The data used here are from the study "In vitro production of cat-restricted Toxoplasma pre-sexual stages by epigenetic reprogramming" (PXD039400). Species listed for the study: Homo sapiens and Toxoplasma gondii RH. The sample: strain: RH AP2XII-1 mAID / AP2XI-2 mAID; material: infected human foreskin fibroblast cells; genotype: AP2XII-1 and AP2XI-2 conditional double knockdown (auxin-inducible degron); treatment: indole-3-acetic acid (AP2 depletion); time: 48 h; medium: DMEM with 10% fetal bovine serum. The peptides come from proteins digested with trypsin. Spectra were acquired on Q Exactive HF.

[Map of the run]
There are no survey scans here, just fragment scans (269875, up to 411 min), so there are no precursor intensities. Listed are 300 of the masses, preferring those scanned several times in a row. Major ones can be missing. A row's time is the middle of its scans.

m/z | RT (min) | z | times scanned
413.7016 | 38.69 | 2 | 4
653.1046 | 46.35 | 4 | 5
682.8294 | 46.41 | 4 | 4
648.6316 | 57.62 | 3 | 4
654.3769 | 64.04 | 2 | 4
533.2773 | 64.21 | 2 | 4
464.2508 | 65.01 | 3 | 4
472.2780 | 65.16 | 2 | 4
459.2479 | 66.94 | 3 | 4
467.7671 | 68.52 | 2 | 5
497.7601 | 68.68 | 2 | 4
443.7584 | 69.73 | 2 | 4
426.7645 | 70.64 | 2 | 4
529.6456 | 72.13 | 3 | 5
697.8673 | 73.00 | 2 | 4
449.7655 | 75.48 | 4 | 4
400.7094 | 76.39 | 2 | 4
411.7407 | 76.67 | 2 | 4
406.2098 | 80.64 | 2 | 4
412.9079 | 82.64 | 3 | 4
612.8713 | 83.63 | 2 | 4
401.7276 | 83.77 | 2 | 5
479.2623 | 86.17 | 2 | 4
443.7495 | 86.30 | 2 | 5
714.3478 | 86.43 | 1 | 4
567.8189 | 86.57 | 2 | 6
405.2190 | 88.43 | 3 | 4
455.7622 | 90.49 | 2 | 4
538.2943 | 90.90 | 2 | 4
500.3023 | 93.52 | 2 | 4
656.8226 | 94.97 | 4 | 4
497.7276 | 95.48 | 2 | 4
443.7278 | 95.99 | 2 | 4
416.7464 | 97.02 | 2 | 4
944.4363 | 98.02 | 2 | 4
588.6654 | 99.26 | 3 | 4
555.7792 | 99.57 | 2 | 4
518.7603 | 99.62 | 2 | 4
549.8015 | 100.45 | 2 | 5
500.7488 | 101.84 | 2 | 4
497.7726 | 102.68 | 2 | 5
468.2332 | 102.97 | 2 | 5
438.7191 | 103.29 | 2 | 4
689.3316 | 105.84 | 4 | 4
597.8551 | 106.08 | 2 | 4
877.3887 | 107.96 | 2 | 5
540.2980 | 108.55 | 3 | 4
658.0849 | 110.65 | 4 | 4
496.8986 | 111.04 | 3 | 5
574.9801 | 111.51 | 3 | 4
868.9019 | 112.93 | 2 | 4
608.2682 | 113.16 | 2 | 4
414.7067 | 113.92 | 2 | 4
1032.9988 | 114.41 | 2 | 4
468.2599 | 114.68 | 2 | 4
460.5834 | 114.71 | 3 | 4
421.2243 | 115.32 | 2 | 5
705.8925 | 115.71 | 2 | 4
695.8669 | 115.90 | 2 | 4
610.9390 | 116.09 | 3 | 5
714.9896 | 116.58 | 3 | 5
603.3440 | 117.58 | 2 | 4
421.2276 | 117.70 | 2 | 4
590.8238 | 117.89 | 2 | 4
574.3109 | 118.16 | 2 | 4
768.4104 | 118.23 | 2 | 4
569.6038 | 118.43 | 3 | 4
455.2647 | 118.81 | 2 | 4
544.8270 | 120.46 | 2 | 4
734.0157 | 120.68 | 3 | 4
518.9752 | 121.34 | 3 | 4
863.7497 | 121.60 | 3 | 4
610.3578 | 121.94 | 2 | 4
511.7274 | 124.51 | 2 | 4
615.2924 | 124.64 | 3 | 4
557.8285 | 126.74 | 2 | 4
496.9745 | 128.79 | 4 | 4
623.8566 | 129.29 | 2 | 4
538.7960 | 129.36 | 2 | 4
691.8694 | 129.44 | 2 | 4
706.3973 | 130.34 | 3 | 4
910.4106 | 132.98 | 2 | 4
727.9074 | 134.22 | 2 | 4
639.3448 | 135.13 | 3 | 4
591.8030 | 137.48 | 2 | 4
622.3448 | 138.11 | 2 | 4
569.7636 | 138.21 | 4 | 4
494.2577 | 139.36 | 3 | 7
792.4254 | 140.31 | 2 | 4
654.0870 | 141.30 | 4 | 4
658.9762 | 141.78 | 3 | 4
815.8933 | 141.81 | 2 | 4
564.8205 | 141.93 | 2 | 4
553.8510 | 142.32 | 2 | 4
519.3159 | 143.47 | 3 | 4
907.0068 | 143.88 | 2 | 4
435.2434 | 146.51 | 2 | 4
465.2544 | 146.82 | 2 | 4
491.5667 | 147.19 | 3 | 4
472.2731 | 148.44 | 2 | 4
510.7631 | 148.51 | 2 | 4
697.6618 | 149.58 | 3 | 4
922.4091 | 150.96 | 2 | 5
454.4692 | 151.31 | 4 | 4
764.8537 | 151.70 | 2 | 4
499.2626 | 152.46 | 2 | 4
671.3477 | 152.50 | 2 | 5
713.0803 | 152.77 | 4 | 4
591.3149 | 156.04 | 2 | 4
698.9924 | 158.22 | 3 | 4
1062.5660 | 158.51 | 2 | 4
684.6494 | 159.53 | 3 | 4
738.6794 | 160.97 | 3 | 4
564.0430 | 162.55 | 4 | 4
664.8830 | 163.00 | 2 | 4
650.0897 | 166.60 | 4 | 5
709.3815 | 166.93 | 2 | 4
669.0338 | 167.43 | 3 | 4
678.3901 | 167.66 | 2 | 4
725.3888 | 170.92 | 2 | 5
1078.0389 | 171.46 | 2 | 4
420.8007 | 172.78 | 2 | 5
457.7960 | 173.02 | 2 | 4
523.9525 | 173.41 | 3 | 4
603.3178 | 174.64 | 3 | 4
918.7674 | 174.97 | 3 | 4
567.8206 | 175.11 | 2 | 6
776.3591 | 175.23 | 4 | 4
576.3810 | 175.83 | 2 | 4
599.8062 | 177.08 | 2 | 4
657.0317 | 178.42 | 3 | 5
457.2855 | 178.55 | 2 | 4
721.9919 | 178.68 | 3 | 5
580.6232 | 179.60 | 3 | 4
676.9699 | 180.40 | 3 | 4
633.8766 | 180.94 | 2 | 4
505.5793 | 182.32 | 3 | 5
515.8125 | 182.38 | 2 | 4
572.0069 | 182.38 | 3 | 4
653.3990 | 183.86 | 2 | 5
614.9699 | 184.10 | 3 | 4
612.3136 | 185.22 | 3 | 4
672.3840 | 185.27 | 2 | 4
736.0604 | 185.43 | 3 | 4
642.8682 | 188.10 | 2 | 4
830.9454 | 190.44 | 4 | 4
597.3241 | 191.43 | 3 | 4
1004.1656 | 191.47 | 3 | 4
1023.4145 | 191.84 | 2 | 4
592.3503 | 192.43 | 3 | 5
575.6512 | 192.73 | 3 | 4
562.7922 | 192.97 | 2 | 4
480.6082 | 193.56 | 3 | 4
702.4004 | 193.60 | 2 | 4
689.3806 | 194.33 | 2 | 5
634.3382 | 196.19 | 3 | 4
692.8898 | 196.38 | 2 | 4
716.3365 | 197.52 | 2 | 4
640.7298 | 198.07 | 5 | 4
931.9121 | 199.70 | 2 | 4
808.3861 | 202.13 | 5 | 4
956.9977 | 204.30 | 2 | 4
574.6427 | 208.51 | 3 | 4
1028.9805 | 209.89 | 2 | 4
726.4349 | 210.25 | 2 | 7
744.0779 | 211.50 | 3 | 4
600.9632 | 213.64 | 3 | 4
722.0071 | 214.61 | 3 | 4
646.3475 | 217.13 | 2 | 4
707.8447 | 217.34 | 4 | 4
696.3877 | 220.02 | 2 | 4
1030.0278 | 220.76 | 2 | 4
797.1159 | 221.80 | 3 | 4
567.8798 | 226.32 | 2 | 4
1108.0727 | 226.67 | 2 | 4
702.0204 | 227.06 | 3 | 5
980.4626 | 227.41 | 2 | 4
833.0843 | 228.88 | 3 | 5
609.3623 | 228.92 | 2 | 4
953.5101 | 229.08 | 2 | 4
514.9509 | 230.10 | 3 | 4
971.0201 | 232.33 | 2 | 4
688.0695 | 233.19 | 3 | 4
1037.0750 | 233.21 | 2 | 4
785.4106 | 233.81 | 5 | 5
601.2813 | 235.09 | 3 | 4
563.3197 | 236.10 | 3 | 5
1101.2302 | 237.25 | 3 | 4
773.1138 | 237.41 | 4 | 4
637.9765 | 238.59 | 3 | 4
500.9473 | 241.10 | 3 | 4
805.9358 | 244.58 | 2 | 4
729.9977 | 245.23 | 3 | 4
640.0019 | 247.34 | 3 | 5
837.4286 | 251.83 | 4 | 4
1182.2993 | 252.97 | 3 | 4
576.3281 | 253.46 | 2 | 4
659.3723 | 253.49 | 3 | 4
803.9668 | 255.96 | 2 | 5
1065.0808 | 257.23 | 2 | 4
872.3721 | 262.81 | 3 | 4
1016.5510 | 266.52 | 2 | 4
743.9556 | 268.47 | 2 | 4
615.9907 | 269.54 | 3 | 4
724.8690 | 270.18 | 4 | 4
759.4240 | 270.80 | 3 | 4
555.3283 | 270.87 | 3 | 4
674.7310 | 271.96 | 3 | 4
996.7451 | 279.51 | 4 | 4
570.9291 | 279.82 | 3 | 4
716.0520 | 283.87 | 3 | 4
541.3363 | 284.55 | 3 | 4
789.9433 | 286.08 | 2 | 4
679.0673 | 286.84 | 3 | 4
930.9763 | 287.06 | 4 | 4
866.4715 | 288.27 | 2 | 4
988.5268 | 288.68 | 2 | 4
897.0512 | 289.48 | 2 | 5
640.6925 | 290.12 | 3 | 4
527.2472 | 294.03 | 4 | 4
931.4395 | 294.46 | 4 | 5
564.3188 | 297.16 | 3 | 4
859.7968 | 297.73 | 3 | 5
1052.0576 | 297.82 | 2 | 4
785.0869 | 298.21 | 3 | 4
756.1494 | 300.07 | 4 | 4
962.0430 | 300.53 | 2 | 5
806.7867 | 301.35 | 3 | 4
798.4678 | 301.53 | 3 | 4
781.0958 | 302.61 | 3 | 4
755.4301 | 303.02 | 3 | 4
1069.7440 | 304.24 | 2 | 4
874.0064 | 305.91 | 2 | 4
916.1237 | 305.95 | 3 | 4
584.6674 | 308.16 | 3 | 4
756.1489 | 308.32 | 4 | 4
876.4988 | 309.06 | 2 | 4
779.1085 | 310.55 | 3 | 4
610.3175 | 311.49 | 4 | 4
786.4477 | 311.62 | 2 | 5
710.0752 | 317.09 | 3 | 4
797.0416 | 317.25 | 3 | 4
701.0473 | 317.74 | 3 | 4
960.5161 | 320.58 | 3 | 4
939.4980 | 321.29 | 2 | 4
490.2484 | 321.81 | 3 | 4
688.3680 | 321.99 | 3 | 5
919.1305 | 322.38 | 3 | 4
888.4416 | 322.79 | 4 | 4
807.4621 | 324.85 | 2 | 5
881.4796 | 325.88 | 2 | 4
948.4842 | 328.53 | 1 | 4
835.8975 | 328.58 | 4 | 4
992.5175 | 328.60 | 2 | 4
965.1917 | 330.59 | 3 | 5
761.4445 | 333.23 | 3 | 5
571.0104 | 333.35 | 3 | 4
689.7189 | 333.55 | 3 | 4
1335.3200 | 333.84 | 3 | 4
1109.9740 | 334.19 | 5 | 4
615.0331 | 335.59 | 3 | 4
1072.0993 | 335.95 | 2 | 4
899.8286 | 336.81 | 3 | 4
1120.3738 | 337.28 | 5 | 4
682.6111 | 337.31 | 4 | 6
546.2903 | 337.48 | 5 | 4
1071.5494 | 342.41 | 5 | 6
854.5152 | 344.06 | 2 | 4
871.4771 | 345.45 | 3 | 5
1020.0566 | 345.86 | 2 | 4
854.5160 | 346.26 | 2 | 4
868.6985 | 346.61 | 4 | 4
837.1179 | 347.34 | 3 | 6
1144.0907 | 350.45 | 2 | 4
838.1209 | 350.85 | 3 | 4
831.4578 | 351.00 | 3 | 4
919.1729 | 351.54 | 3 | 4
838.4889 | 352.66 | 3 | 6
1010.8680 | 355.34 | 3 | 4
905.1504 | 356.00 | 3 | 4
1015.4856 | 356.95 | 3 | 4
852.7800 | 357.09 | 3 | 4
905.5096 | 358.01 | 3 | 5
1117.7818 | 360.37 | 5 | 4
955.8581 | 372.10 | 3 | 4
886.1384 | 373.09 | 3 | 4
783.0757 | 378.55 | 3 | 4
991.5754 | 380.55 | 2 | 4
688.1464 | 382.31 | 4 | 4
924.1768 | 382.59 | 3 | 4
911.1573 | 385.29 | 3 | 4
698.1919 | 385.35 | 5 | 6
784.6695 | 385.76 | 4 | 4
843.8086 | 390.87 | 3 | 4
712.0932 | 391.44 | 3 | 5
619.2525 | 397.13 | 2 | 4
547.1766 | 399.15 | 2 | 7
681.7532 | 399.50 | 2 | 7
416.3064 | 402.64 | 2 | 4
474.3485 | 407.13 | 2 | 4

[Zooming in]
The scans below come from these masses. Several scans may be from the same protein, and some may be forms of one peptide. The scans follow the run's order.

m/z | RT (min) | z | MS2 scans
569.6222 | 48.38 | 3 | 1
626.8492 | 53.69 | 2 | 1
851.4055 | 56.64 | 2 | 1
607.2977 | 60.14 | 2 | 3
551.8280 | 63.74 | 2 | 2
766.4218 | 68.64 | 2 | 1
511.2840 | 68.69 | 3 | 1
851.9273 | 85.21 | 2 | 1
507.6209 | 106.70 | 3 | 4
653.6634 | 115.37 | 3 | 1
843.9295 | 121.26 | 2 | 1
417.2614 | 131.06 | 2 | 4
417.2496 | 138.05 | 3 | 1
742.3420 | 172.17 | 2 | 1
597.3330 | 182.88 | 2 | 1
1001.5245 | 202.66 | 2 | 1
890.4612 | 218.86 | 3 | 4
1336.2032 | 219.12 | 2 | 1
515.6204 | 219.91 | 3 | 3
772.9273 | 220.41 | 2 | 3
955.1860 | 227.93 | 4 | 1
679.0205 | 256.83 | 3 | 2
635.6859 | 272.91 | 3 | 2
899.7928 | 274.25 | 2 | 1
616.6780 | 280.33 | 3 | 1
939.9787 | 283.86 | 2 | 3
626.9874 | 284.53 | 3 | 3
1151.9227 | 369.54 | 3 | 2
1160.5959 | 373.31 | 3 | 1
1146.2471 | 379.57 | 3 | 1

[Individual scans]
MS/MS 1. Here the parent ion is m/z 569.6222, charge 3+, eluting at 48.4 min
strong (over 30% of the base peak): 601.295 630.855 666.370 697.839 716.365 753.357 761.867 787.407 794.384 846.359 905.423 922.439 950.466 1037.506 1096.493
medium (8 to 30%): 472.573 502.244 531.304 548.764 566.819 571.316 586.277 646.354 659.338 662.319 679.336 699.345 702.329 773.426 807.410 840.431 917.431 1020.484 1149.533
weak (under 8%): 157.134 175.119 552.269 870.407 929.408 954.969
Assignment: ALQAARPPADDPEEAR
Confidence: 90%
From: Putative IWS1 transcription factor (BN1205_068470, A0A125YLX8, Toxoplasma gondii)
Assignments: 175.119 = y1, 601.295 = y5, 1096.493 = y10, 662.319 = y12++, 697.839 = y13++, 761.867 = y14++, 753.357 = y14-NH3++, 157.134 = a2

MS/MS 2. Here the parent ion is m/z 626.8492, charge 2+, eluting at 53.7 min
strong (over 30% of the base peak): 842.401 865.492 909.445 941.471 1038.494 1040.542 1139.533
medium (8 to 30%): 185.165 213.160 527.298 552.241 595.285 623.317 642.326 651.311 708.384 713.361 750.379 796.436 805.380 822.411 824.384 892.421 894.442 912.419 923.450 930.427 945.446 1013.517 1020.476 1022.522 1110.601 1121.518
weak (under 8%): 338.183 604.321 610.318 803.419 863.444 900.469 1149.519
Assignment: VLVVEADHVGSK
Confidence: 99%
From: 60S acidic ribosomal protein P0 (BN1205_071330, A0A0F7VC17, Toxoplasma gondii)
Assignments: 527.298 = y5, 642.326 = y6, 713.361 = y7, 842.401 = y8, 941.471 = y9, 1040.542 = y10, 213.160 = b2, 824.384 = y8-H2O, 923.450 = y9-H2O, 1022.522 = y10-H2O, 185.165 = a2

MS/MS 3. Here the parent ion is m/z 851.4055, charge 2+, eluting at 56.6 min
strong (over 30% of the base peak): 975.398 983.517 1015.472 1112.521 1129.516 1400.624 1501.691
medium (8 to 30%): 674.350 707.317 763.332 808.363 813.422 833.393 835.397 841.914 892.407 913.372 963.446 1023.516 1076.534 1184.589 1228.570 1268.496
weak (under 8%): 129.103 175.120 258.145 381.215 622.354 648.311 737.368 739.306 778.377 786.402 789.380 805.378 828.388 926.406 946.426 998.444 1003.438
Assignment: TPTGDVNPEDLQEER via the M+2 peak
Confidence: 90%
From: Putative IWS1 transcription factor (BN1205_068470, A0A125YLX8, Toxoplasma gondii)
Assignments: 175.120 = y1, 674.350 = y5, 789.380 = y6, 1015.472 = y8, 1129.516 = y9, 1228.570 = y10, 1400.624 = y12, 1501.691 = y13, 998.444 = y8-NH3

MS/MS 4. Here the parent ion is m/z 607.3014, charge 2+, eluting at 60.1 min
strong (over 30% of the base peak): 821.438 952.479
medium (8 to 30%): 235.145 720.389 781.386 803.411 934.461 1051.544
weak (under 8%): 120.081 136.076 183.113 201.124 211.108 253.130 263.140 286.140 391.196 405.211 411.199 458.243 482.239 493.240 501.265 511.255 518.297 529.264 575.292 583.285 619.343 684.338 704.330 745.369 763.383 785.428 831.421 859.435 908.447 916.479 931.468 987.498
Assignment: EVGFPTTASAPH
Confidence: 99%
From: 60S acidic ribosomal protein P0 (BN1205_071330, A0A0F7VC17, Toxoplasma gondii)
Assignments: 253.130 = y2, 411.199 = y4, 482.239 = y5, 583.285 = y6, 684.338 = y7, 781.386 = y8, 391.196 = y8++, 493.240 = y10++, 286.140 = b3, 763.383 = y8-H2O, 211.108 = b2-H2O, 201.124 = a2, 529.264 = int PTTASA, 120.081 = Imm-F

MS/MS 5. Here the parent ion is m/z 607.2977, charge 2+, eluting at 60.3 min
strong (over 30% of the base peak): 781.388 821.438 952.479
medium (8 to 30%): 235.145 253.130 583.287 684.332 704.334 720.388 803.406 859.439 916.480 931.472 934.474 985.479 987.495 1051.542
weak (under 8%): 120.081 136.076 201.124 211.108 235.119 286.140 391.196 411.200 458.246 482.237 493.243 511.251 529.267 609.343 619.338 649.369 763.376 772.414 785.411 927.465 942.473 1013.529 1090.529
Same precursor as scan 4 and at about the same time. Shared peaks include scan 4's y2, y4, y5, y6, y7, y8, y8++ and y10++.
Assignment: EVGFPTTASAPH
Confidence: 99%
From: 60S acidic ribosomal protein P0 (BN1205_071330, A0A0F7VC17, Toxoplasma gondii)
Assignments: 253.130 = y2, 411.200 = y4, 482.237 = y5, 583.287 = y6, 684.332 = y7, 781.388 = y8, 391.196 = y8++, 985.479 = y10, 493.243 = y10++, 286.140 = b3, 803.406 = b8, 235.119 = y2-H2O, 763.376 = y8-H2O, 211.108 = b2-H2O, 201.124 = a2, 529.267 = int PTTASA, 120.081 = Imm-F

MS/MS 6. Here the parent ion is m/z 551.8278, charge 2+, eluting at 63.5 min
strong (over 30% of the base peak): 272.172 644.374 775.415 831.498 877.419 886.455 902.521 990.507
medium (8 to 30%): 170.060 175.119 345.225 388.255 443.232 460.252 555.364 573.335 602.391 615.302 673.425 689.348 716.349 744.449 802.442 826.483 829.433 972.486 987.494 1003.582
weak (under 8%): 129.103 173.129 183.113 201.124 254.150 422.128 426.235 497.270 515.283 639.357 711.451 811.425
Assignment: VTASAATLLQK
Confidence: 99%
From: 60S acidic ribosomal protein P0 (BN1205_071330, A0A0F7VC17, Toxoplasma gondii)
Assignments: 388.255 = y3, 602.391 = y5, 673.425 = y6, 744.449 = y7, 831.498 = y8, 902.521 = y9, 1003.582 = y10, 201.124 = b2, 129.103 = y1-H2O, 183.113 = b2-H2O, 254.150 = b3-H2O, 173.129 = a2

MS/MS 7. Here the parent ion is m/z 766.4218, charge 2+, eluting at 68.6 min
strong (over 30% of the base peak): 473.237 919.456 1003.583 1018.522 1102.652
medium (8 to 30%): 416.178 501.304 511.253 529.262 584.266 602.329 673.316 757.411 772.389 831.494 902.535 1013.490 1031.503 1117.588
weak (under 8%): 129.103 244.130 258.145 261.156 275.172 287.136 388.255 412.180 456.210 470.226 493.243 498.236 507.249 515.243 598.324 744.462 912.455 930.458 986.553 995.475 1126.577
Relative to scan 6, this peptide measures about 429.19 Da heavier. Shared peaks include that scan's y3, y7, y8, y9 and y10.
Assignment: EGDKVTASAATLLQK
Confidence: 99%
From: 60S acidic ribosomal protein P0 (BN1205_071330, A0A0F7VC17, Toxoplasma gondii)
Assignments: 275.172 = y2, 388.255 = y3, 744.462 = y7, 831.494 = y8, 902.535 = y9, 1003.583 = y10, 1102.652 = y11, 529.262 = b5, 930.458 = b10, 1031.503 = b11, 129.103 = y1-H2O, 258.145 = y2-NH3, 986.553 = y10-NH3, 412.180 = b4-H2O, 511.253 = b5-H2O, 912.455 = b10-H2O, 1013.490 = b11-H2O, 507.249 = b11-H2O++, 1126.577 = b12-H2O, 757.411 = precursor-H2O++, 244.130 = int DK
Probably mixed in: TGQEVVFVAEPDNK [z=2] - 261.156 = y2, 287.136 = b3, 416.178 = b4, 473.237 = y4, 515.243 = b5, 673.316 = y6, 772.389 = y7, 919.456 = y8, 1018.522 = y9, 1117.588 = y10

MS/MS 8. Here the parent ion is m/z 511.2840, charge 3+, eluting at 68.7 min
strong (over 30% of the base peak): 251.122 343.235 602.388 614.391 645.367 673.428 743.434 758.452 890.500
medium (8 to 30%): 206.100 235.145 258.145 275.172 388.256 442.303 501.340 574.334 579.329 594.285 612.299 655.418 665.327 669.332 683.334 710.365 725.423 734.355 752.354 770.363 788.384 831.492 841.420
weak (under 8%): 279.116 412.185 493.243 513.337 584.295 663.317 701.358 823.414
Same neutral mass as scan 7, in a different charge state and at about the same time. Shared peaks include scan 7's y2, y3 and y8.
Assignment: EGDKVTASAATLLQK
Confidence: 99%
From: 60S acidic ribosomal protein P0 (BN1205_071330, A0A0F7VC17, Toxoplasma gondii)
Assignments: 275.172 = y2, 388.256 = y3, 501.340 = y4, 602.388 = y5, 673.428 = y6, 831.492 = y8, 701.358 = b7, 788.384 = b8, 258.145 = y2-NH3, 655.418 = y6-H2O, 412.185 = b4-H2O, 612.299 = b6-H2O, 683.334 = b7-H2O, 770.363 = b8-H2O, 841.420 = b9-H2O
Probably mixed in: MFETAVPVK [z=2] - 279.116 = b2, 343.235 = y3, 442.303 = y4, 513.337 = y5, 614.391 = y6, 743.434 = y7, 890.500 = y8

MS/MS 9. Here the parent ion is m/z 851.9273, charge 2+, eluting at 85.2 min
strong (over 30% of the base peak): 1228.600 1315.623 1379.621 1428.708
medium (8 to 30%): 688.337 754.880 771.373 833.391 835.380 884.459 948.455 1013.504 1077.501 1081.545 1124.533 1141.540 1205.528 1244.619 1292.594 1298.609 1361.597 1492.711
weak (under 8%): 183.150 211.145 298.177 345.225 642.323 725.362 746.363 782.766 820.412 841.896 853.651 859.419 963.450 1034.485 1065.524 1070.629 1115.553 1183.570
Assignment: LPISSQELM[Oxidation]NNDLGR
Confidence: 99%
From: Putative IWS1 transcription factor (BN1205_068470, A0A125YLX8, Toxoplasma gondii)
Assignments: 345.225 = y3, 688.337 = y6, 835.380 = y7, 948.455 = y8, 1077.501 = y9, 1292.594 = y11, 1379.621 = y12, 1492.711 = y13, 211.145 = b2, 771.373 = y7-CH4SO, 884.459 = y8-CH4SO, 1013.504 = y9-CH4SO, 1228.600 = y11-CH4SO, 1315.623 = y12-CH4SO, 1428.708 = y13-CH4SO, 183.150 = a2, 298.177 = int PIS

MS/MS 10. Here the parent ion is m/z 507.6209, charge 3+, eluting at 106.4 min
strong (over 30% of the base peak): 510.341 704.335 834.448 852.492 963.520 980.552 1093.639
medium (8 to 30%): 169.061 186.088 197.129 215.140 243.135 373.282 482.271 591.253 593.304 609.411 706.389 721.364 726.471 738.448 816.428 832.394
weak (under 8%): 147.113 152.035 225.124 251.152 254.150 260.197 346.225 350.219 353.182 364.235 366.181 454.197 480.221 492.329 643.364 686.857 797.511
Assignment: GQIEIQNEVHLIK
Confidence: 99%
From: 60S acidic ribosomal protein P0 (BN1205_071330, A0A0F7VC17, Toxoplasma gondii)
Assignments: 147.113 = y1, 260.197 = y2, 373.282 = y3, 510.341 = y4, 609.411 = y5, 738.448 = y6, 852.492 = y7, 980.552 = y8, 1093.639 = y9, 186.088 = b2, 492.329 = y4-H2O, 963.520 = y8-NH3, 482.271 = y8-NH3++, 169.061 = b2-NH3, 215.140 = int IE-CO, 225.124 = int IE-H2O, 243.135 = int IE, 251.152 = int HL, 350.219 = int VHL, 364.235 = int HLI, 480.221 = int NEVH

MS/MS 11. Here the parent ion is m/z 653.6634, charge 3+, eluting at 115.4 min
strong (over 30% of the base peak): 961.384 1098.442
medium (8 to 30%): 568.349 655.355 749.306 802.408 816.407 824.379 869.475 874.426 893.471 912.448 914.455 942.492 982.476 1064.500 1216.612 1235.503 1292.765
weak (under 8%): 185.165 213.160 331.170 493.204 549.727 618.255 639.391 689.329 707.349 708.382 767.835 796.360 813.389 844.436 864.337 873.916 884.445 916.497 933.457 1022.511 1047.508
Assignment: VLVLLWHHPDESDENR
Confidence: 99%
From: Putative IWS1 transcription factor (BN1205_068470, A0A125YLX8, Toxoplasma gondii)
Assignments: 749.306 = y6, 864.337 = y7, 961.384 = y8, 1098.442 = y9, 549.727 = y9++, 1235.503 = y10, 618.255 = y10++, 767.835 = y12++, 824.379 = y13++, 873.916 = y14++, 213.160 = b2, 185.165 = a2

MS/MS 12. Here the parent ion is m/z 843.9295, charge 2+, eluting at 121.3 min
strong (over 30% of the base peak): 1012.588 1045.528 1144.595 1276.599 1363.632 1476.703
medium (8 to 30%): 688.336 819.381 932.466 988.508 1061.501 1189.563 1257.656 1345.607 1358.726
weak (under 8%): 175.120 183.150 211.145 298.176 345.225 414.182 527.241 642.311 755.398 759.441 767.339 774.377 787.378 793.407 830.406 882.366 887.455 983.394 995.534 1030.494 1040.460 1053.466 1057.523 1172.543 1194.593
Against scan 9, this peptide measures about 16.00 Da lighter. Recurring here: that scan's b2, y3 and y6. Shifted by that mass: scan 9's y7 to 819.381, y8 to 932.466, y9 to 1061.501, y11 to 1276.599, y12 to 1363.632.
Assignment: LPISSQELMNNDLGR
Confidence: 99%
From: Putative IWS1 transcription factor (BN1205_068470, A0A125YLX8, Toxoplasma gondii)
Assignments: 175.120 = y1, 345.225 = y3, 688.336 = y6, 819.381 = y7, 932.466 = y8, 1061.501 = y9, 1189.563 = y10, 1276.599 = y11, 1363.632 = y12, 1476.703 = y13, 787.378 = y14++, 211.145 = b2, 755.398 = b7, 1172.543 = y10-NH3, 1345.607 = y12-H2O, 183.150 = a2, 298.176 = int PIS, 642.311 = int PISSQE

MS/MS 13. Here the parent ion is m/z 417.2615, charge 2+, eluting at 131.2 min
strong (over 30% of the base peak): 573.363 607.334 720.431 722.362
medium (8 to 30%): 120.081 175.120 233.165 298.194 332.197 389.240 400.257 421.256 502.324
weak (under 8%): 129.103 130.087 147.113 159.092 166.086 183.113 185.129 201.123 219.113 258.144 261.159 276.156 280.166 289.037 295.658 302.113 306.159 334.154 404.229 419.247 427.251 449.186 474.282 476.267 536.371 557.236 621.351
Assignment: LFALLEK
Confidence: 99%
From: 60S acidic ribosomal protein P0 (BN1205_071330, A0A0F7VC17, Toxoplasma gondii)
Assignments: 147.113 = y1, 276.156 = y2, 389.240 = y3, 502.324 = y4, 573.363 = y5, 720.431 = y6, 261.159 = b2, 332.197 = b3, 129.103 = y1-H2O, 130.087 = y1-NH3, 258.144 = y2-H2O, 233.165 = a2, 120.081 = Imm-F

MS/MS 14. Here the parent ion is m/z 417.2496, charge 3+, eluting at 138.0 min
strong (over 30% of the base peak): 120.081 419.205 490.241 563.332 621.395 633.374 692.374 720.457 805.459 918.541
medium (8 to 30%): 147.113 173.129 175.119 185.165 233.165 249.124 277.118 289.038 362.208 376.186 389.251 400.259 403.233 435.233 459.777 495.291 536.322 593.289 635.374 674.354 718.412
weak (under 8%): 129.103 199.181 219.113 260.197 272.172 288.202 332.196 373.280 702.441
Relative to scan 13, the neutral mass is about 416.22 Da heavier. Recurring here: scan 13's b3. Moved by the same mass: that scan's y1 to 563.332 (y4 here), y2 to 692.374 (y5 here), y3 to 805.459 (y6 here), y4 to 918.541 (y7 here).
Assignment: LFALLEKYPR
Confidence: 99%
From: 60S acidic ribosomal protein P0 (BN1205_071330, A0A0F7VC17, Toxoplasma gondii)
Assignments: 175.119 = y1, 272.172 = y2, 435.233 = y3, 563.332 = y4, 692.374 = y5, 805.459 = y6, 403.233 = y6++, 918.541 = y7, 459.777 = y7++, 495.291 = y8++, 332.196 = b3, 233.165 = a2, 219.113 = int FA, 120.081 = Imm-F

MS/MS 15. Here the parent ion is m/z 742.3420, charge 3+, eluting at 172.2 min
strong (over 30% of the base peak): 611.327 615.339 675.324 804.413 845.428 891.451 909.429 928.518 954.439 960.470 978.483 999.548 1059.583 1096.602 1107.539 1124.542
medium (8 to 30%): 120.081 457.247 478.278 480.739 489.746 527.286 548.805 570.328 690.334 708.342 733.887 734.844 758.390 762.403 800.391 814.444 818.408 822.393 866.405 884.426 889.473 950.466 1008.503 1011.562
Assignment: FC[Carbamidomethyl]TSLVLESDYSFPQM[Oxidation]QR via the M+1 peak
Confidence: 90%
From: 60S acidic ribosomal protein P0 (BN1205_071330, A0A0F7VC17, Toxoplasma gondii)
Assignments: 675.324 = y5, 822.393 = y6, 909.429 = y7, 708.342 = b6, 950.466 = b8, 611.327 = y5-CH4SO, 758.390 = y6-CH4SO, 845.428 = y7-CH4SO, 690.334 = b6-H2O, 120.081 = Imm-F

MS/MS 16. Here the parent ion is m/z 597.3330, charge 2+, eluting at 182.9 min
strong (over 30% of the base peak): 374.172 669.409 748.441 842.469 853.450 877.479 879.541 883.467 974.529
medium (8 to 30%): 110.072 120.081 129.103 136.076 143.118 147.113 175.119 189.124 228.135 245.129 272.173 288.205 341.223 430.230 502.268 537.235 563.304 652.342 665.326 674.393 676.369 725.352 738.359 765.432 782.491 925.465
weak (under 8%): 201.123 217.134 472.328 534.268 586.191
Assignment: LNIKPFEYGL
Confidence: 99%
From: 60S acidic ribosomal protein P0 (BN1205_071330, A0A0F7VC17, Toxoplasma gondii)
Assignments: 189.124 = y2, 725.352 = y6, 853.450 = y7, 228.135 = b2, 341.223 = b3, 842.469 = b7, 120.081 = Imm-F, 136.076 = Imm-Y

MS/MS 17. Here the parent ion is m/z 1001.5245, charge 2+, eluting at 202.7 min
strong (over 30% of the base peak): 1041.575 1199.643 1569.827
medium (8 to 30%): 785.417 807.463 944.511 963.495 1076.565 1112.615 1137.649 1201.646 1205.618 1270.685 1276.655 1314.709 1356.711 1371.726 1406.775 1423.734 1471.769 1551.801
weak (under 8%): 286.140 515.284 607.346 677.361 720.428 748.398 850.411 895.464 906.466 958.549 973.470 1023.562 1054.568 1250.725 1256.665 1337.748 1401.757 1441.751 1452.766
Compared with scan 4, the neutral mass is about 788.45 Da heavier. The peaks in common include scan 4's b3. Shifted by that mass: scan 4's y2 to 1041.575 (y9 here), y4 to 1199.643 (y11 here), y5 to 1270.685 (y12 here), y6 to 1371.726 (y13 here), y8 to 1569.827 (y15 here).
Assignment: EVGFPTTASAPHSILEAFK
Confidence: 99%
From: 60S acidic ribosomal protein P0 (BN1205_071330, A0A0F7VC17, Toxoplasma gondii)
Assignments: 607.346 = y5, 720.428 = y6, 807.463 = y7, 1041.575 = y9, 1112.615 = y10, 1199.643 = y11, 1270.685 = y12, 1371.726 = y13, 1569.827 = y15, 785.417 = y15++, 286.140 = b3, 1023.562 = y9-H2O, 677.361 = y13-H2O++

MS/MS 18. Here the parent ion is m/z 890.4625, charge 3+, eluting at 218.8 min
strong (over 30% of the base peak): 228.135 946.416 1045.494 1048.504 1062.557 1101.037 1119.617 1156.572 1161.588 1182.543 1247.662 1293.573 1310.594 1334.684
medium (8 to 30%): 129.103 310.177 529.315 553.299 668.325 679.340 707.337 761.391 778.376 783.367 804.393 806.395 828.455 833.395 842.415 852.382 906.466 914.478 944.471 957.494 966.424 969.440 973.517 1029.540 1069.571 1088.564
Assignment: LNIKPFEYGLAIQHVYDDGSVYK
Confidence: 99%
From: 60S acidic ribosomal protein P0 (BN1205_071330, A0A0F7VC17, Toxoplasma gondii)
Assignments: 310.177 = y2, 553.299 = y5, 668.325 = y6, 946.416 = y8, 1045.494 = y9, 1182.543 = y10, 1310.594 = y11, 1101.037 = y19++, 228.135 = b2, 1062.557 = b9, 129.103 = y1-H2O, 1293.573 = y11-NH3, 1156.572 = y20-NH3++, 707.337 = int PFEYGL

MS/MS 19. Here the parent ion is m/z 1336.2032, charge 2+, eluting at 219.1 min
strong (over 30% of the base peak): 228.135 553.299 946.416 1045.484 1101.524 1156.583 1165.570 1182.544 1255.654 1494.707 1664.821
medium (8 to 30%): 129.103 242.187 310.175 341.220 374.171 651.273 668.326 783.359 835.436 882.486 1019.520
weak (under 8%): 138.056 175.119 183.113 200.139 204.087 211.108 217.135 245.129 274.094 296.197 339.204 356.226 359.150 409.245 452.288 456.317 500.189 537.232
Assignment: LNIKPFEYGLAIQHVYDDGSVYK via the M+2 peak
Confidence: 80%
Not ruled out: LNIKPFEYGLAIQ[Deamidated]HVYDDGSVYK via the M+1 peak [10%]
The 1 Da shift has two readings: isotope or deamidation.
From: 60S acidic ribosomal protein P0 (BN1205_071330, A0A0F7VC17, Toxoplasma gondii)
Assignments, assuming the first: 310.175 = y2, 409.245 = y3, 553.299 = y5, 668.326 = y6, 783.359 = y7, 946.416 = y8, 1045.484 = y9, 1182.544 = y10, 1664.821 = y15, 228.135 = b2, 341.220 = b3, 129.103 = y1-H2O, 211.108 = b2-NH3, 452.288 = b4-NH3, 200.139 = a2, 217.135 = int PF-CO, 242.187 = int IK, 245.129 = int PF, 374.171 = int PFE, 537.232 = int PFEY

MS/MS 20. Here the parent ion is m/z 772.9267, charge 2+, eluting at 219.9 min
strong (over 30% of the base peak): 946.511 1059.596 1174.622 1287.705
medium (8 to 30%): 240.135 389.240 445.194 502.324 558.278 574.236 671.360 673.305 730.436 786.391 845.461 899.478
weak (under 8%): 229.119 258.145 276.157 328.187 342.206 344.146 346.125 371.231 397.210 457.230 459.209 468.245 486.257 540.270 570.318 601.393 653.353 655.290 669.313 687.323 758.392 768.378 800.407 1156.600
Assignment: ASVLDITDEVILEK
Confidence: 99%
From: 60S acidic ribosomal protein P0 (BN1205_071330, A0A0F7VC17, Toxoplasma gondii)
Assignments: 276.157 = y2, 389.240 = y3, 502.324 = y4, 601.393 = y5, 730.436 = y6, 845.461 = y7, 946.511 = y8, 1059.596 = y9, 1174.622 = y10, 1287.705 = y11, 258.145 = b3, 371.231 = b4, 486.257 = b5, 240.135 = b3-H2O, 468.245 = b5-H2O, 229.119 = int LD, 328.187 = int VLD, 342.206 = int LDI, 344.146 = int DEV, 346.125 = int TDE, 445.194 = int DITD, 457.230 = int DEVI, 459.209 = int ITDE

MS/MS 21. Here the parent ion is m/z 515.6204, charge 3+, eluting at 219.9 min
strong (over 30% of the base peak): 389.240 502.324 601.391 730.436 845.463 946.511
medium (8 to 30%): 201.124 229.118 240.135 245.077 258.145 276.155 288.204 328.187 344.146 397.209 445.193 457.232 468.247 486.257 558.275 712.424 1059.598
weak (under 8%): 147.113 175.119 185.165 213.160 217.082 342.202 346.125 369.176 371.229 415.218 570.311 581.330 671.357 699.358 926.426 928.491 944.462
Same neutral mass as scan 20, at another charge and at about the same time. Shared peaks include scan 20's y2, y3, y4, y5, y6, y7, y8 and y9.
Assignment: ASVLDITDEVILEK
Confidence: 99%
From: 60S acidic ribosomal protein P0 (BN1205_071330, A0A0F7VC17, Toxoplasma gondii)
Assignments: 147.113 = y1, 276.155 = y2, 389.240 = y3, 502.324 = y4, 601.391 = y5, 730.436 = y6, 845.463 = y7, 946.511 = y8, 1059.598 = y9, 258.145 = b3, 371.229 = b4, 486.257 = b5, 944.462 = b9, 712.424 = y6-H2O, 240.135 = b3-H2O, 468.247 = b5-H2O, 581.330 = b6-H2O, 185.165 = int VL-CO, 201.124 = int LD-CO, 213.160 = int VL, 217.082 = int TD, 229.118 = int LD, 245.077 = int DE, 328.187 = int VLD, 342.202 = int LDI, 344.146 = int DEV, 346.125 = int TDE, 415.218 = int SVLD, 445.193 = int DITD, 457.232 = int DEVI

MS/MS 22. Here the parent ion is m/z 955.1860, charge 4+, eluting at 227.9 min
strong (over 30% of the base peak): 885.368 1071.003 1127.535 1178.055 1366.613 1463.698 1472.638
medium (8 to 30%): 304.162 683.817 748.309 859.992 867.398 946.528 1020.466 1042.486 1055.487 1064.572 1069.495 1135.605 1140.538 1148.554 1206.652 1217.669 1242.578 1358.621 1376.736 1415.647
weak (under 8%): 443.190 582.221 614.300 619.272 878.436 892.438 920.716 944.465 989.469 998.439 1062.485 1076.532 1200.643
Assignment: LGGQNSGFLDDDDETLGGFIERDPEAAIHEAEDER
Confidence: 90%
From: Putative IWS1 transcription factor (BN1205_068470, A0A125YLX8, Toxoplasma gondii)
Assignments: 304.162 = y2, 619.272 = y5, 748.309 = y6, 885.368 = y7, 443.190 = y7++, 998.439 = y8, 1069.495 = y9, 1140.538 = y10, 1366.613 = y12, 683.817 = y12++, 1042.486 = y18++, 1071.003 = y19++, 1127.535 = y20++, 1178.055 = y21++, 1242.578 = y22++, 1472.638 = y26++, 614.300 = b7, 989.469 = b10, 1062.485 = y19-NH3++

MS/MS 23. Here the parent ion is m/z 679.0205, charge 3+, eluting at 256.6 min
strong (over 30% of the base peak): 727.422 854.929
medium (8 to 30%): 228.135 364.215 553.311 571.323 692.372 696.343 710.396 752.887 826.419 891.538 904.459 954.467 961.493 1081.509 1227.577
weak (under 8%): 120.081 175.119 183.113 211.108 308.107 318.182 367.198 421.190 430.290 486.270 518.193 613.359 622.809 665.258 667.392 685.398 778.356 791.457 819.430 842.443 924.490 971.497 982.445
Assignment: LNVGFIFC[Carbamidomethyl]IEDPAEVRR
Confidence: 99%
From: 60S acidic ribosomal protein P0 (BN1205_071330, A0A0F7VC17, Toxoplasma gondii)
Assignments: 175.119 = y1, 430.290 = y3, 727.422 = y6, 364.215 = y6++, 842.443 = y7, 971.497 = y8, 622.809 = y10++, 696.343 = y11++, 752.887 = y12++, 826.419 = y13++, 854.929 = y14++, 904.459 = y15++, 961.493 = y16++, 228.135 = b2, 710.396 = y6-NH3, 954.467 = y8-NH3, 1227.577 = y10-NH3, 211.108 = b2-NH3, 367.198 = b4-NH3, 308.107 = int FC[Carbamidomethyl], 318.182 = int GFI, 421.190 = int IFC[Carbamidomethyl], 518.193 = int C[Carbamidomethyl]IED, 553.311 = int PAEVR, 120.081 = Imm-F

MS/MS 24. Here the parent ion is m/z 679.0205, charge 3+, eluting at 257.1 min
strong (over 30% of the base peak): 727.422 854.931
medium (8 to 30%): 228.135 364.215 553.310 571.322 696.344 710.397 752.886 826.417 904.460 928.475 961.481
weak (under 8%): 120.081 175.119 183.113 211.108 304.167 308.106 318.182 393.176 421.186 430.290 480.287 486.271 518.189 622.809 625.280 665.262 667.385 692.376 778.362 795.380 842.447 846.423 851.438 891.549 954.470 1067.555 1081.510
Same precursor as scan 23. Recurring here: that scan's y7, y10++, y11++, y12++, y13++, y14++, y15++ and y16++.
Assignment: LNVGFIFC[Carbamidomethyl]IEDPAEVRR
Confidence: 99%
From: 60S acidic ribosomal protein P0 (BN1205_071330, A0A0F7VC17, Toxoplasma gondii)
Assignments: 175.119 = y1, 430.290 = y3, 727.422 = y6, 364.215 = y6++, 842.447 = y7, 622.809 = y10++, 696.344 = y11++, 752.886 = y12++, 826.417 = y13++, 854.931 = y14++, 904.460 = y15++, 961.481 = y16++, 228.135 = b2, 710.397 = y6-NH3, 954.470 = y8-NH3, 1067.555 = y9-NH3, 846.423 = y14-NH3++, 211.108 = b2-NH3, 304.167 = int VGF, 308.106 = int FC[Carbamidomethyl], 318.182 = int GFI, 553.310 = int PAEVR, 120.081 = Imm-F

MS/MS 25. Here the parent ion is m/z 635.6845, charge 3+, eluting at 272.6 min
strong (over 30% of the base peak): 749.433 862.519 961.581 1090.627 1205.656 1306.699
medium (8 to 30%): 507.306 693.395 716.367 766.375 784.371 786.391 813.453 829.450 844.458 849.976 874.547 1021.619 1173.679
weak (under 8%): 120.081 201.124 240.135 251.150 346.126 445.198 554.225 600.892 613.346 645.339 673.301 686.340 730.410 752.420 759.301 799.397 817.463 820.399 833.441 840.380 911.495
Assignment: ASVLDITDEVILEK[Carbamidomethyl]FR
Confidence: 40%
From: 60S acidic ribosomal protein P0 (BN1205_071330, A0A0F7VC17, Toxoplasma gondii), if the peptide is right
Assignments: 507.306 = y3, 749.433 = y5, 862.519 = y6, 961.581 = y7, 1090.627 = y8, 1205.656 = y9, 1306.699 = y10, 645.339 = y10-NH3++, 240.135 = b3-H2O, 346.126 = int TDE, 120.081 = Imm-F

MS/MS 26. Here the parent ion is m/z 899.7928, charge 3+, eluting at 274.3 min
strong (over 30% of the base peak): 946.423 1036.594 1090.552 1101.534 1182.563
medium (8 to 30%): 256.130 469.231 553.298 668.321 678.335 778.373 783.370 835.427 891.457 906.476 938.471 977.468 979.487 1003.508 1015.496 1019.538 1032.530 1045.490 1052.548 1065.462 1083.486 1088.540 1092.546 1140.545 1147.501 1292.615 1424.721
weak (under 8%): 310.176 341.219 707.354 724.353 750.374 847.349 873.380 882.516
Assignment: [Formyl]-LNIKPFEYGLAIQHVYDDGSVYK
Confidence: 40%
From: 60S acidic ribosomal protein P0 (BN1205_071330, A0A0F7VC17, Toxoplasma gondii), if the peptide is right
Assignments: 310.176 = y2, 553.298 = y5, 668.321 = y6, 946.423 = y8, 1045.490 = y9, 1182.563 = y10, 256.130 = b2, 1090.552 = b9, 1101.534 = b19++, 1292.615 = y11-H2O, 1092.546 = b19-H2O++, 341.219 = a3

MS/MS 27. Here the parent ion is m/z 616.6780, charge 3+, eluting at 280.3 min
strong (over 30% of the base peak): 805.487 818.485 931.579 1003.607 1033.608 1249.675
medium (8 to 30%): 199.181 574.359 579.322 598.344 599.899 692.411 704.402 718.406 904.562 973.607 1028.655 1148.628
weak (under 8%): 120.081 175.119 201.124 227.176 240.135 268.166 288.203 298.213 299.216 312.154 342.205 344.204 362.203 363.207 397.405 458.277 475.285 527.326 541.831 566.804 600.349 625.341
Compared with scan 21, this peptide measures about 303.17 Da heavier. Shifted by that mass: scan 21's y2 to 579.322 (y4 here), y3 to 692.411 (y5 here), y4 to 805.487 (y6 here), y5 to 904.562 (y7 here), y6 to 1033.608 (y8 here).
Assignment: ASVLDITDEVILEKFR
Confidence: 99%
From: 60S acidic ribosomal protein P0 (BN1205_071330, A0A0F7VC17, Toxoplasma gondii)
Assignments: 175.119 = y1, 579.322 = y4, 692.411 = y5, 805.487 = y6, 904.562 = y7, 1033.608 = y8, 1148.628 = y9, 1249.675 = y10, 625.341 = y10++, 240.135 = b3-H2O, 120.081 = Imm-F

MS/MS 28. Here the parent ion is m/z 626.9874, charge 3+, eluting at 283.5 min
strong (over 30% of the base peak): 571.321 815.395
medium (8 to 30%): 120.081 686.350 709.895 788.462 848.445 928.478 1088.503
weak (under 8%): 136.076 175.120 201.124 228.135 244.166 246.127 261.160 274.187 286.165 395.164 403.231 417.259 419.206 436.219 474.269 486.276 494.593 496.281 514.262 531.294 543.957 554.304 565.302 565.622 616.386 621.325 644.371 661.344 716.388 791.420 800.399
Against scan 23, this peptide measures about 156.10 Da lighter. The peaks in common include that scan's b2 and y1. Shifted by that mass, divided by the ion's charge: scan 23's y3 to 274.187 (y2 here), y6 to 571.321 (y5 here), y6++ to 286.165 (y5++ here), y7 to 686.350 (y6 here), y8 to 815.395 (y7 here).
Assignment: LNVGFIFC[Carbamidomethyl]IEDPAEVR
Confidence: 99%
From: 60S acidic ribosomal protein P0 (BN1205_071330, A0A0F7VC17, Toxoplasma gondii)
Assignments: 175.120 = y1, 274.187 = y2, 403.231 = y3, 474.269 = y4, 571.321 = y5, 286.165 = y5++, 686.350 = y6, 815.395 = y7, 928.478 = y8, 1088.503 = y9, 228.135 = b2, 531.294 = b5, 261.160 = int FI, 120.081 = Imm-F

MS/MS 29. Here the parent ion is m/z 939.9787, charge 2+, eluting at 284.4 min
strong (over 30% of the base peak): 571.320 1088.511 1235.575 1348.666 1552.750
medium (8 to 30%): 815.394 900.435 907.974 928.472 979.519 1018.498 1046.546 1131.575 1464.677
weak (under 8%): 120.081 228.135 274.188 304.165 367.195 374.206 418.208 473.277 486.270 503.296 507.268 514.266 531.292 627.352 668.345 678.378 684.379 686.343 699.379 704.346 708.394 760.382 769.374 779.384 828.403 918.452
The same neutral mass as scan 28, in a different charge state. Recurring here: scan 28's b2, b5, y2, y5, y6, y7, y8 and y9.
Assignment: LNVGFIFC[Carbamidomethyl]IEDPAEVR
Confidence: 99%
From: 60S acidic ribosomal protein P0 (BN1205_071330, A0A0F7VC17, Toxoplasma gondii)
Assignments: 274.188 = y2, 571.320 = y5, 686.343 = y6, 815.394 = y7, 928.472 = y8, 1088.511 = y9, 1235.575 = y10, 1348.666 = y11, 1552.750 = y13, 228.135 = b2, 531.292 = b5, 668.345 = y6-H2O, 367.195 = b4-NH3, 514.266 = b5-NH3, 627.352 = b6-NH3, 1046.546 = b9-H2O, 503.296 = a5, 304.165 = int VGF, 418.208 = int NVGF, 120.081 = Imm-F

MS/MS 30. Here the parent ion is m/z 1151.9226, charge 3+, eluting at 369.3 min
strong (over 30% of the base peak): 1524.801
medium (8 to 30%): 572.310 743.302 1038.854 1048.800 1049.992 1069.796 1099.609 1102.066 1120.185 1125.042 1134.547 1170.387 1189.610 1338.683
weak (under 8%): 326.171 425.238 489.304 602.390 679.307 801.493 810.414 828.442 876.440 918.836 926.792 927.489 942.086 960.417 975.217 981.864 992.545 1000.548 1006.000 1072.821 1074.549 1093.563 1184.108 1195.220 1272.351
Assignment: QGVFAPIDVFIPAGPTGM[Oxidation]DPGSTSFFQALGIATK
Confidence: 60%
From: 60S acidic ribosomal protein P0 (BN1205_071330, A0A0F7VC17, Toxoplasma gondii), if the peptide is right
Assignments: 489.304 = y5, 602.390 = y6, 801.493 = y8, 1524.801 = y15, 1049.992 = y21++, 927.489 = b9, 1074.549 = b10, 1125.042 = y23-H2O++, 810.414 = b8-H2O, 1338.683 = b13-NH3, 326.171 = int PID, 425.238 = int PIDV, 572.310 = int PIDVF

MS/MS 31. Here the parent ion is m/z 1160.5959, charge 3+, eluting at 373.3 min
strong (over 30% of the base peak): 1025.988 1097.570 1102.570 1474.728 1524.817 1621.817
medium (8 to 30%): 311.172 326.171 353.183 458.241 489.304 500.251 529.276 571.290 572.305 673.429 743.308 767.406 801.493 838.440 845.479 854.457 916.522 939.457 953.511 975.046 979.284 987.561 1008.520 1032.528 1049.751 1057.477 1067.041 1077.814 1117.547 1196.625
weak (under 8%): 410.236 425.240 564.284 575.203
Assignment: [Delta:H(2)C(2)]-QGVFAPIDVFIPAGPTGM[Oxidation]DPGSTSFFQALGIATK
Confidence: 40%
From: 60S acidic ribosomal protein P0 (BN1205_071330, A0A0F7VC17, Toxoplasma gondii), if the peptide is right
Assignments: 489.304 = y5, 673.429 = y7, 801.493 = y8, 1524.817 = y15, 311.172 = b3, 458.241 = b4, 529.276 = b5, 854.457 = b8, 953.511 = b9, 1621.817 = y16-H2O, 1196.625 = b11-NH3, 326.171 = int PID, 425.240 = int PIDV

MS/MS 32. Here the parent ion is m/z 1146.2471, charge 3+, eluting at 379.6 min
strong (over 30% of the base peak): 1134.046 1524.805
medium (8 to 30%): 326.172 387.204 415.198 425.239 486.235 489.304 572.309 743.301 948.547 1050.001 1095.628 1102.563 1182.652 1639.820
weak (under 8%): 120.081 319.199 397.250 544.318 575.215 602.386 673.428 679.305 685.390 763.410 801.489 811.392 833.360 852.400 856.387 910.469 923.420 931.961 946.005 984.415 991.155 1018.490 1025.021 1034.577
Assignment: [Gln->pyro-Glu]-QGVFAPIDVFIPAGPTGM[Oxidation]DPGSTSFFQALGIATK
Confidence: 90%
From: 60S acidic ribosomal protein P0 (BN1205_071330, A0A0F7VC17, Toxoplasma gondii)
Assignments: 319.199 = y3, 489.304 = y5, 602.386 = y6, 673.428 = y7, 801.489 = y8, 948.547 = y9, 1095.628 = y10, 1182.652 = y11, 1524.805 = y15, 1639.820 = y16, 1050.001 = y21++, 1134.046 = y23++, 415.198 = b4, 486.235 = b5, 811.392 = b8, 910.469 = b9, 387.204 = a4, 326.172 = int PID, 425.239 = int PIDV, 572.309 = int PIDVF, 685.390 = int PIDVFI, 120.081 = Imm-F

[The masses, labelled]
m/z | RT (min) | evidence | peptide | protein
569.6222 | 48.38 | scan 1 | ALQAARPPADDPEEAR | Putative IWS1 transcription factor (A0A125YLX8)
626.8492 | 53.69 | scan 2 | VLVVEADHVGSK | 60S acidic ribosomal protein P0 (A0A0F7VC17)
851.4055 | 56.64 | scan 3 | TPTGDVNPEDLQEER via the M+2 peak | Putative IWS1 transcription factor (A0A125YLX8)
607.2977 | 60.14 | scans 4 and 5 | EVGFPTTASAPH | 60S acidic ribosomal protein P0 (A0A0F7VC17)
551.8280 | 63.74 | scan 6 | VTASAATLLQK | 60S acidic ribosomal protein P0 (A0A0F7VC17)
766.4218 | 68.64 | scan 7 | EGDKVTASAATLLQK | 60S acidic ribosomal protein P0 (A0A0F7VC17)
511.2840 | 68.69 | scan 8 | EGDKVTASAATLLQK | 60S acidic ribosomal protein P0 (A0A0F7VC17)
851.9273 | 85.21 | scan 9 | LPISSQELM[Oxidation]NNDLGR | Putative IWS1 transcription factor (A0A125YLX8)
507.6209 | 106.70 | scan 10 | GQIEIQNEVHLIK | 60S acidic ribosomal protein P0 (A0A0F7VC17)
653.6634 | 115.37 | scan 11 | VLVLLWHHPDESDENR | Putative IWS1 transcription factor (A0A125YLX8)
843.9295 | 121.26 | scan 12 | LPISSQELMNNDLGR | Putative IWS1 transcription factor (A0A125YLX8)
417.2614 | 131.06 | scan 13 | LFALLEK | 60S acidic ribosomal protein P0 (A0A0F7VC17)
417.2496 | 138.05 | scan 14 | LFALLEKYPR | 60S acidic ribosomal protein P0 (A0A0F7VC17)
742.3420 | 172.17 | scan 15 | FC[Carbamidomethyl]TSLVLESDYSFPQM[Oxidation]QR via the M+1 peak | 60S acidic ribosomal protein P0 (A0A0F7VC17)
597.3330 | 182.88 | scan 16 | LNIKPFEYGL | 60S acidic ribosomal protein P0 (A0A0F7VC17)
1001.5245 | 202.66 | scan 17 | EVGFPTTASAPHSILEAFK | 60S acidic ribosomal protein P0 (A0A0F7VC17)
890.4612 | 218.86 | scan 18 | LNIKPFEYGLAIQHVYDDGSVYK | 60S acidic ribosomal protein P0 (A0A0F7VC17)
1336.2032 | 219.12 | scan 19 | LNIKPFEYGLAIQHVYDDGSVYK via the M+2 peak (uncertain) | 60S acidic ribosomal protein P0 (A0A0F7VC17)
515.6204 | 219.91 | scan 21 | ASVLDITDEVILEK | 60S acidic ribosomal protein P0 (A0A0F7VC17)
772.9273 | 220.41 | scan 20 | ASVLDITDEVILEK | 60S acidic ribosomal protein P0 (A0A0F7VC17)
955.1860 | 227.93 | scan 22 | LGGQNSGFLDDDDETLGGFIERDPEAAIHEAEDER | Putative IWS1 transcription factor (A0A125YLX8)
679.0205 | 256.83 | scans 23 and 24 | LNVGFIFC[Carbamidomethyl]IEDPAEVRR | 60S acidic ribosomal protein P0 (A0A0F7VC17)
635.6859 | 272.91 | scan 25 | ASVLDITDEVILEK[Carbamidomethyl]FR (only a guess) | 60S acidic ribosomal protein P0 (A0A0F7VC17), if the peptide is right
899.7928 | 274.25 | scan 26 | [Formyl]-LNIKPFEYGLAIQHVYDDGSVYK (only a guess) | 60S acidic ribosomal protein P0 (A0A0F7VC17), if the peptide is right
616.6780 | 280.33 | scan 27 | ASVLDITDEVILEKFR | 60S acidic ribosomal protein P0 (A0A0F7VC17)
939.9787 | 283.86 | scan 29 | LNVGFIFC[Carbamidomethyl]IEDPAEVR | 60S acidic ribosomal protein P0 (A0A0F7VC17)
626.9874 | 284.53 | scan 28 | LNVGFIFC[Carbamidomethyl]IEDPAEVR | 60S acidic ribosomal protein P0 (A0A0F7VC17)
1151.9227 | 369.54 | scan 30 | QGVFAPIDVFIPAGPTGM[Oxidation]DPGSTSFFQALGIATK (uncertain) | 60S acidic ribosomal protein P0 (A0A0F7VC17), if the peptide is right
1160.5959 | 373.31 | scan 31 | [Delta:H(2)C(2)]-QGVFAPIDVFIPAGPTGM[Oxidation]DPGSTSFFQALGIATK (only a guess) | 60S acidic ribosomal protein P0 (A0A0F7VC17), if the peptide is right
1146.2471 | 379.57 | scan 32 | [Gln->pyro-Glu]-QGVFAPIDVFIPAGPTGM[Oxidation]DPGSTSFFQALGIATK | 60S acidic ribosomal protein P0 (A0A0F7VC17)

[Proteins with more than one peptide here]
- Scans 1, 3, 9, 11, 12 and 22: 5 peptides of Putative IWS1 transcription factor (BN1205_068470, A0A125YLX8, Toxoplasma gondii). These scans cover residues 43-57, 139-173, 315-345 and 394-409 of its 476 residues.
- Scans 2, 4, 5, 6, 7, 8, 10, 13, 14, 15, 16, 17, 18, 19, 20, 21, 23, 24, 27, 28, 29 and 32: 16 peptides of 60S acidic ribosomal protein P0 (BN1205_071330, A0A0F7VC17, Toxoplasma gondii). These scans cover residues 18-39, 85-101, 114-147, 151-217 and 229-265 of its 314 residues. Scans 25, 26, 30 and 31 may belong here too.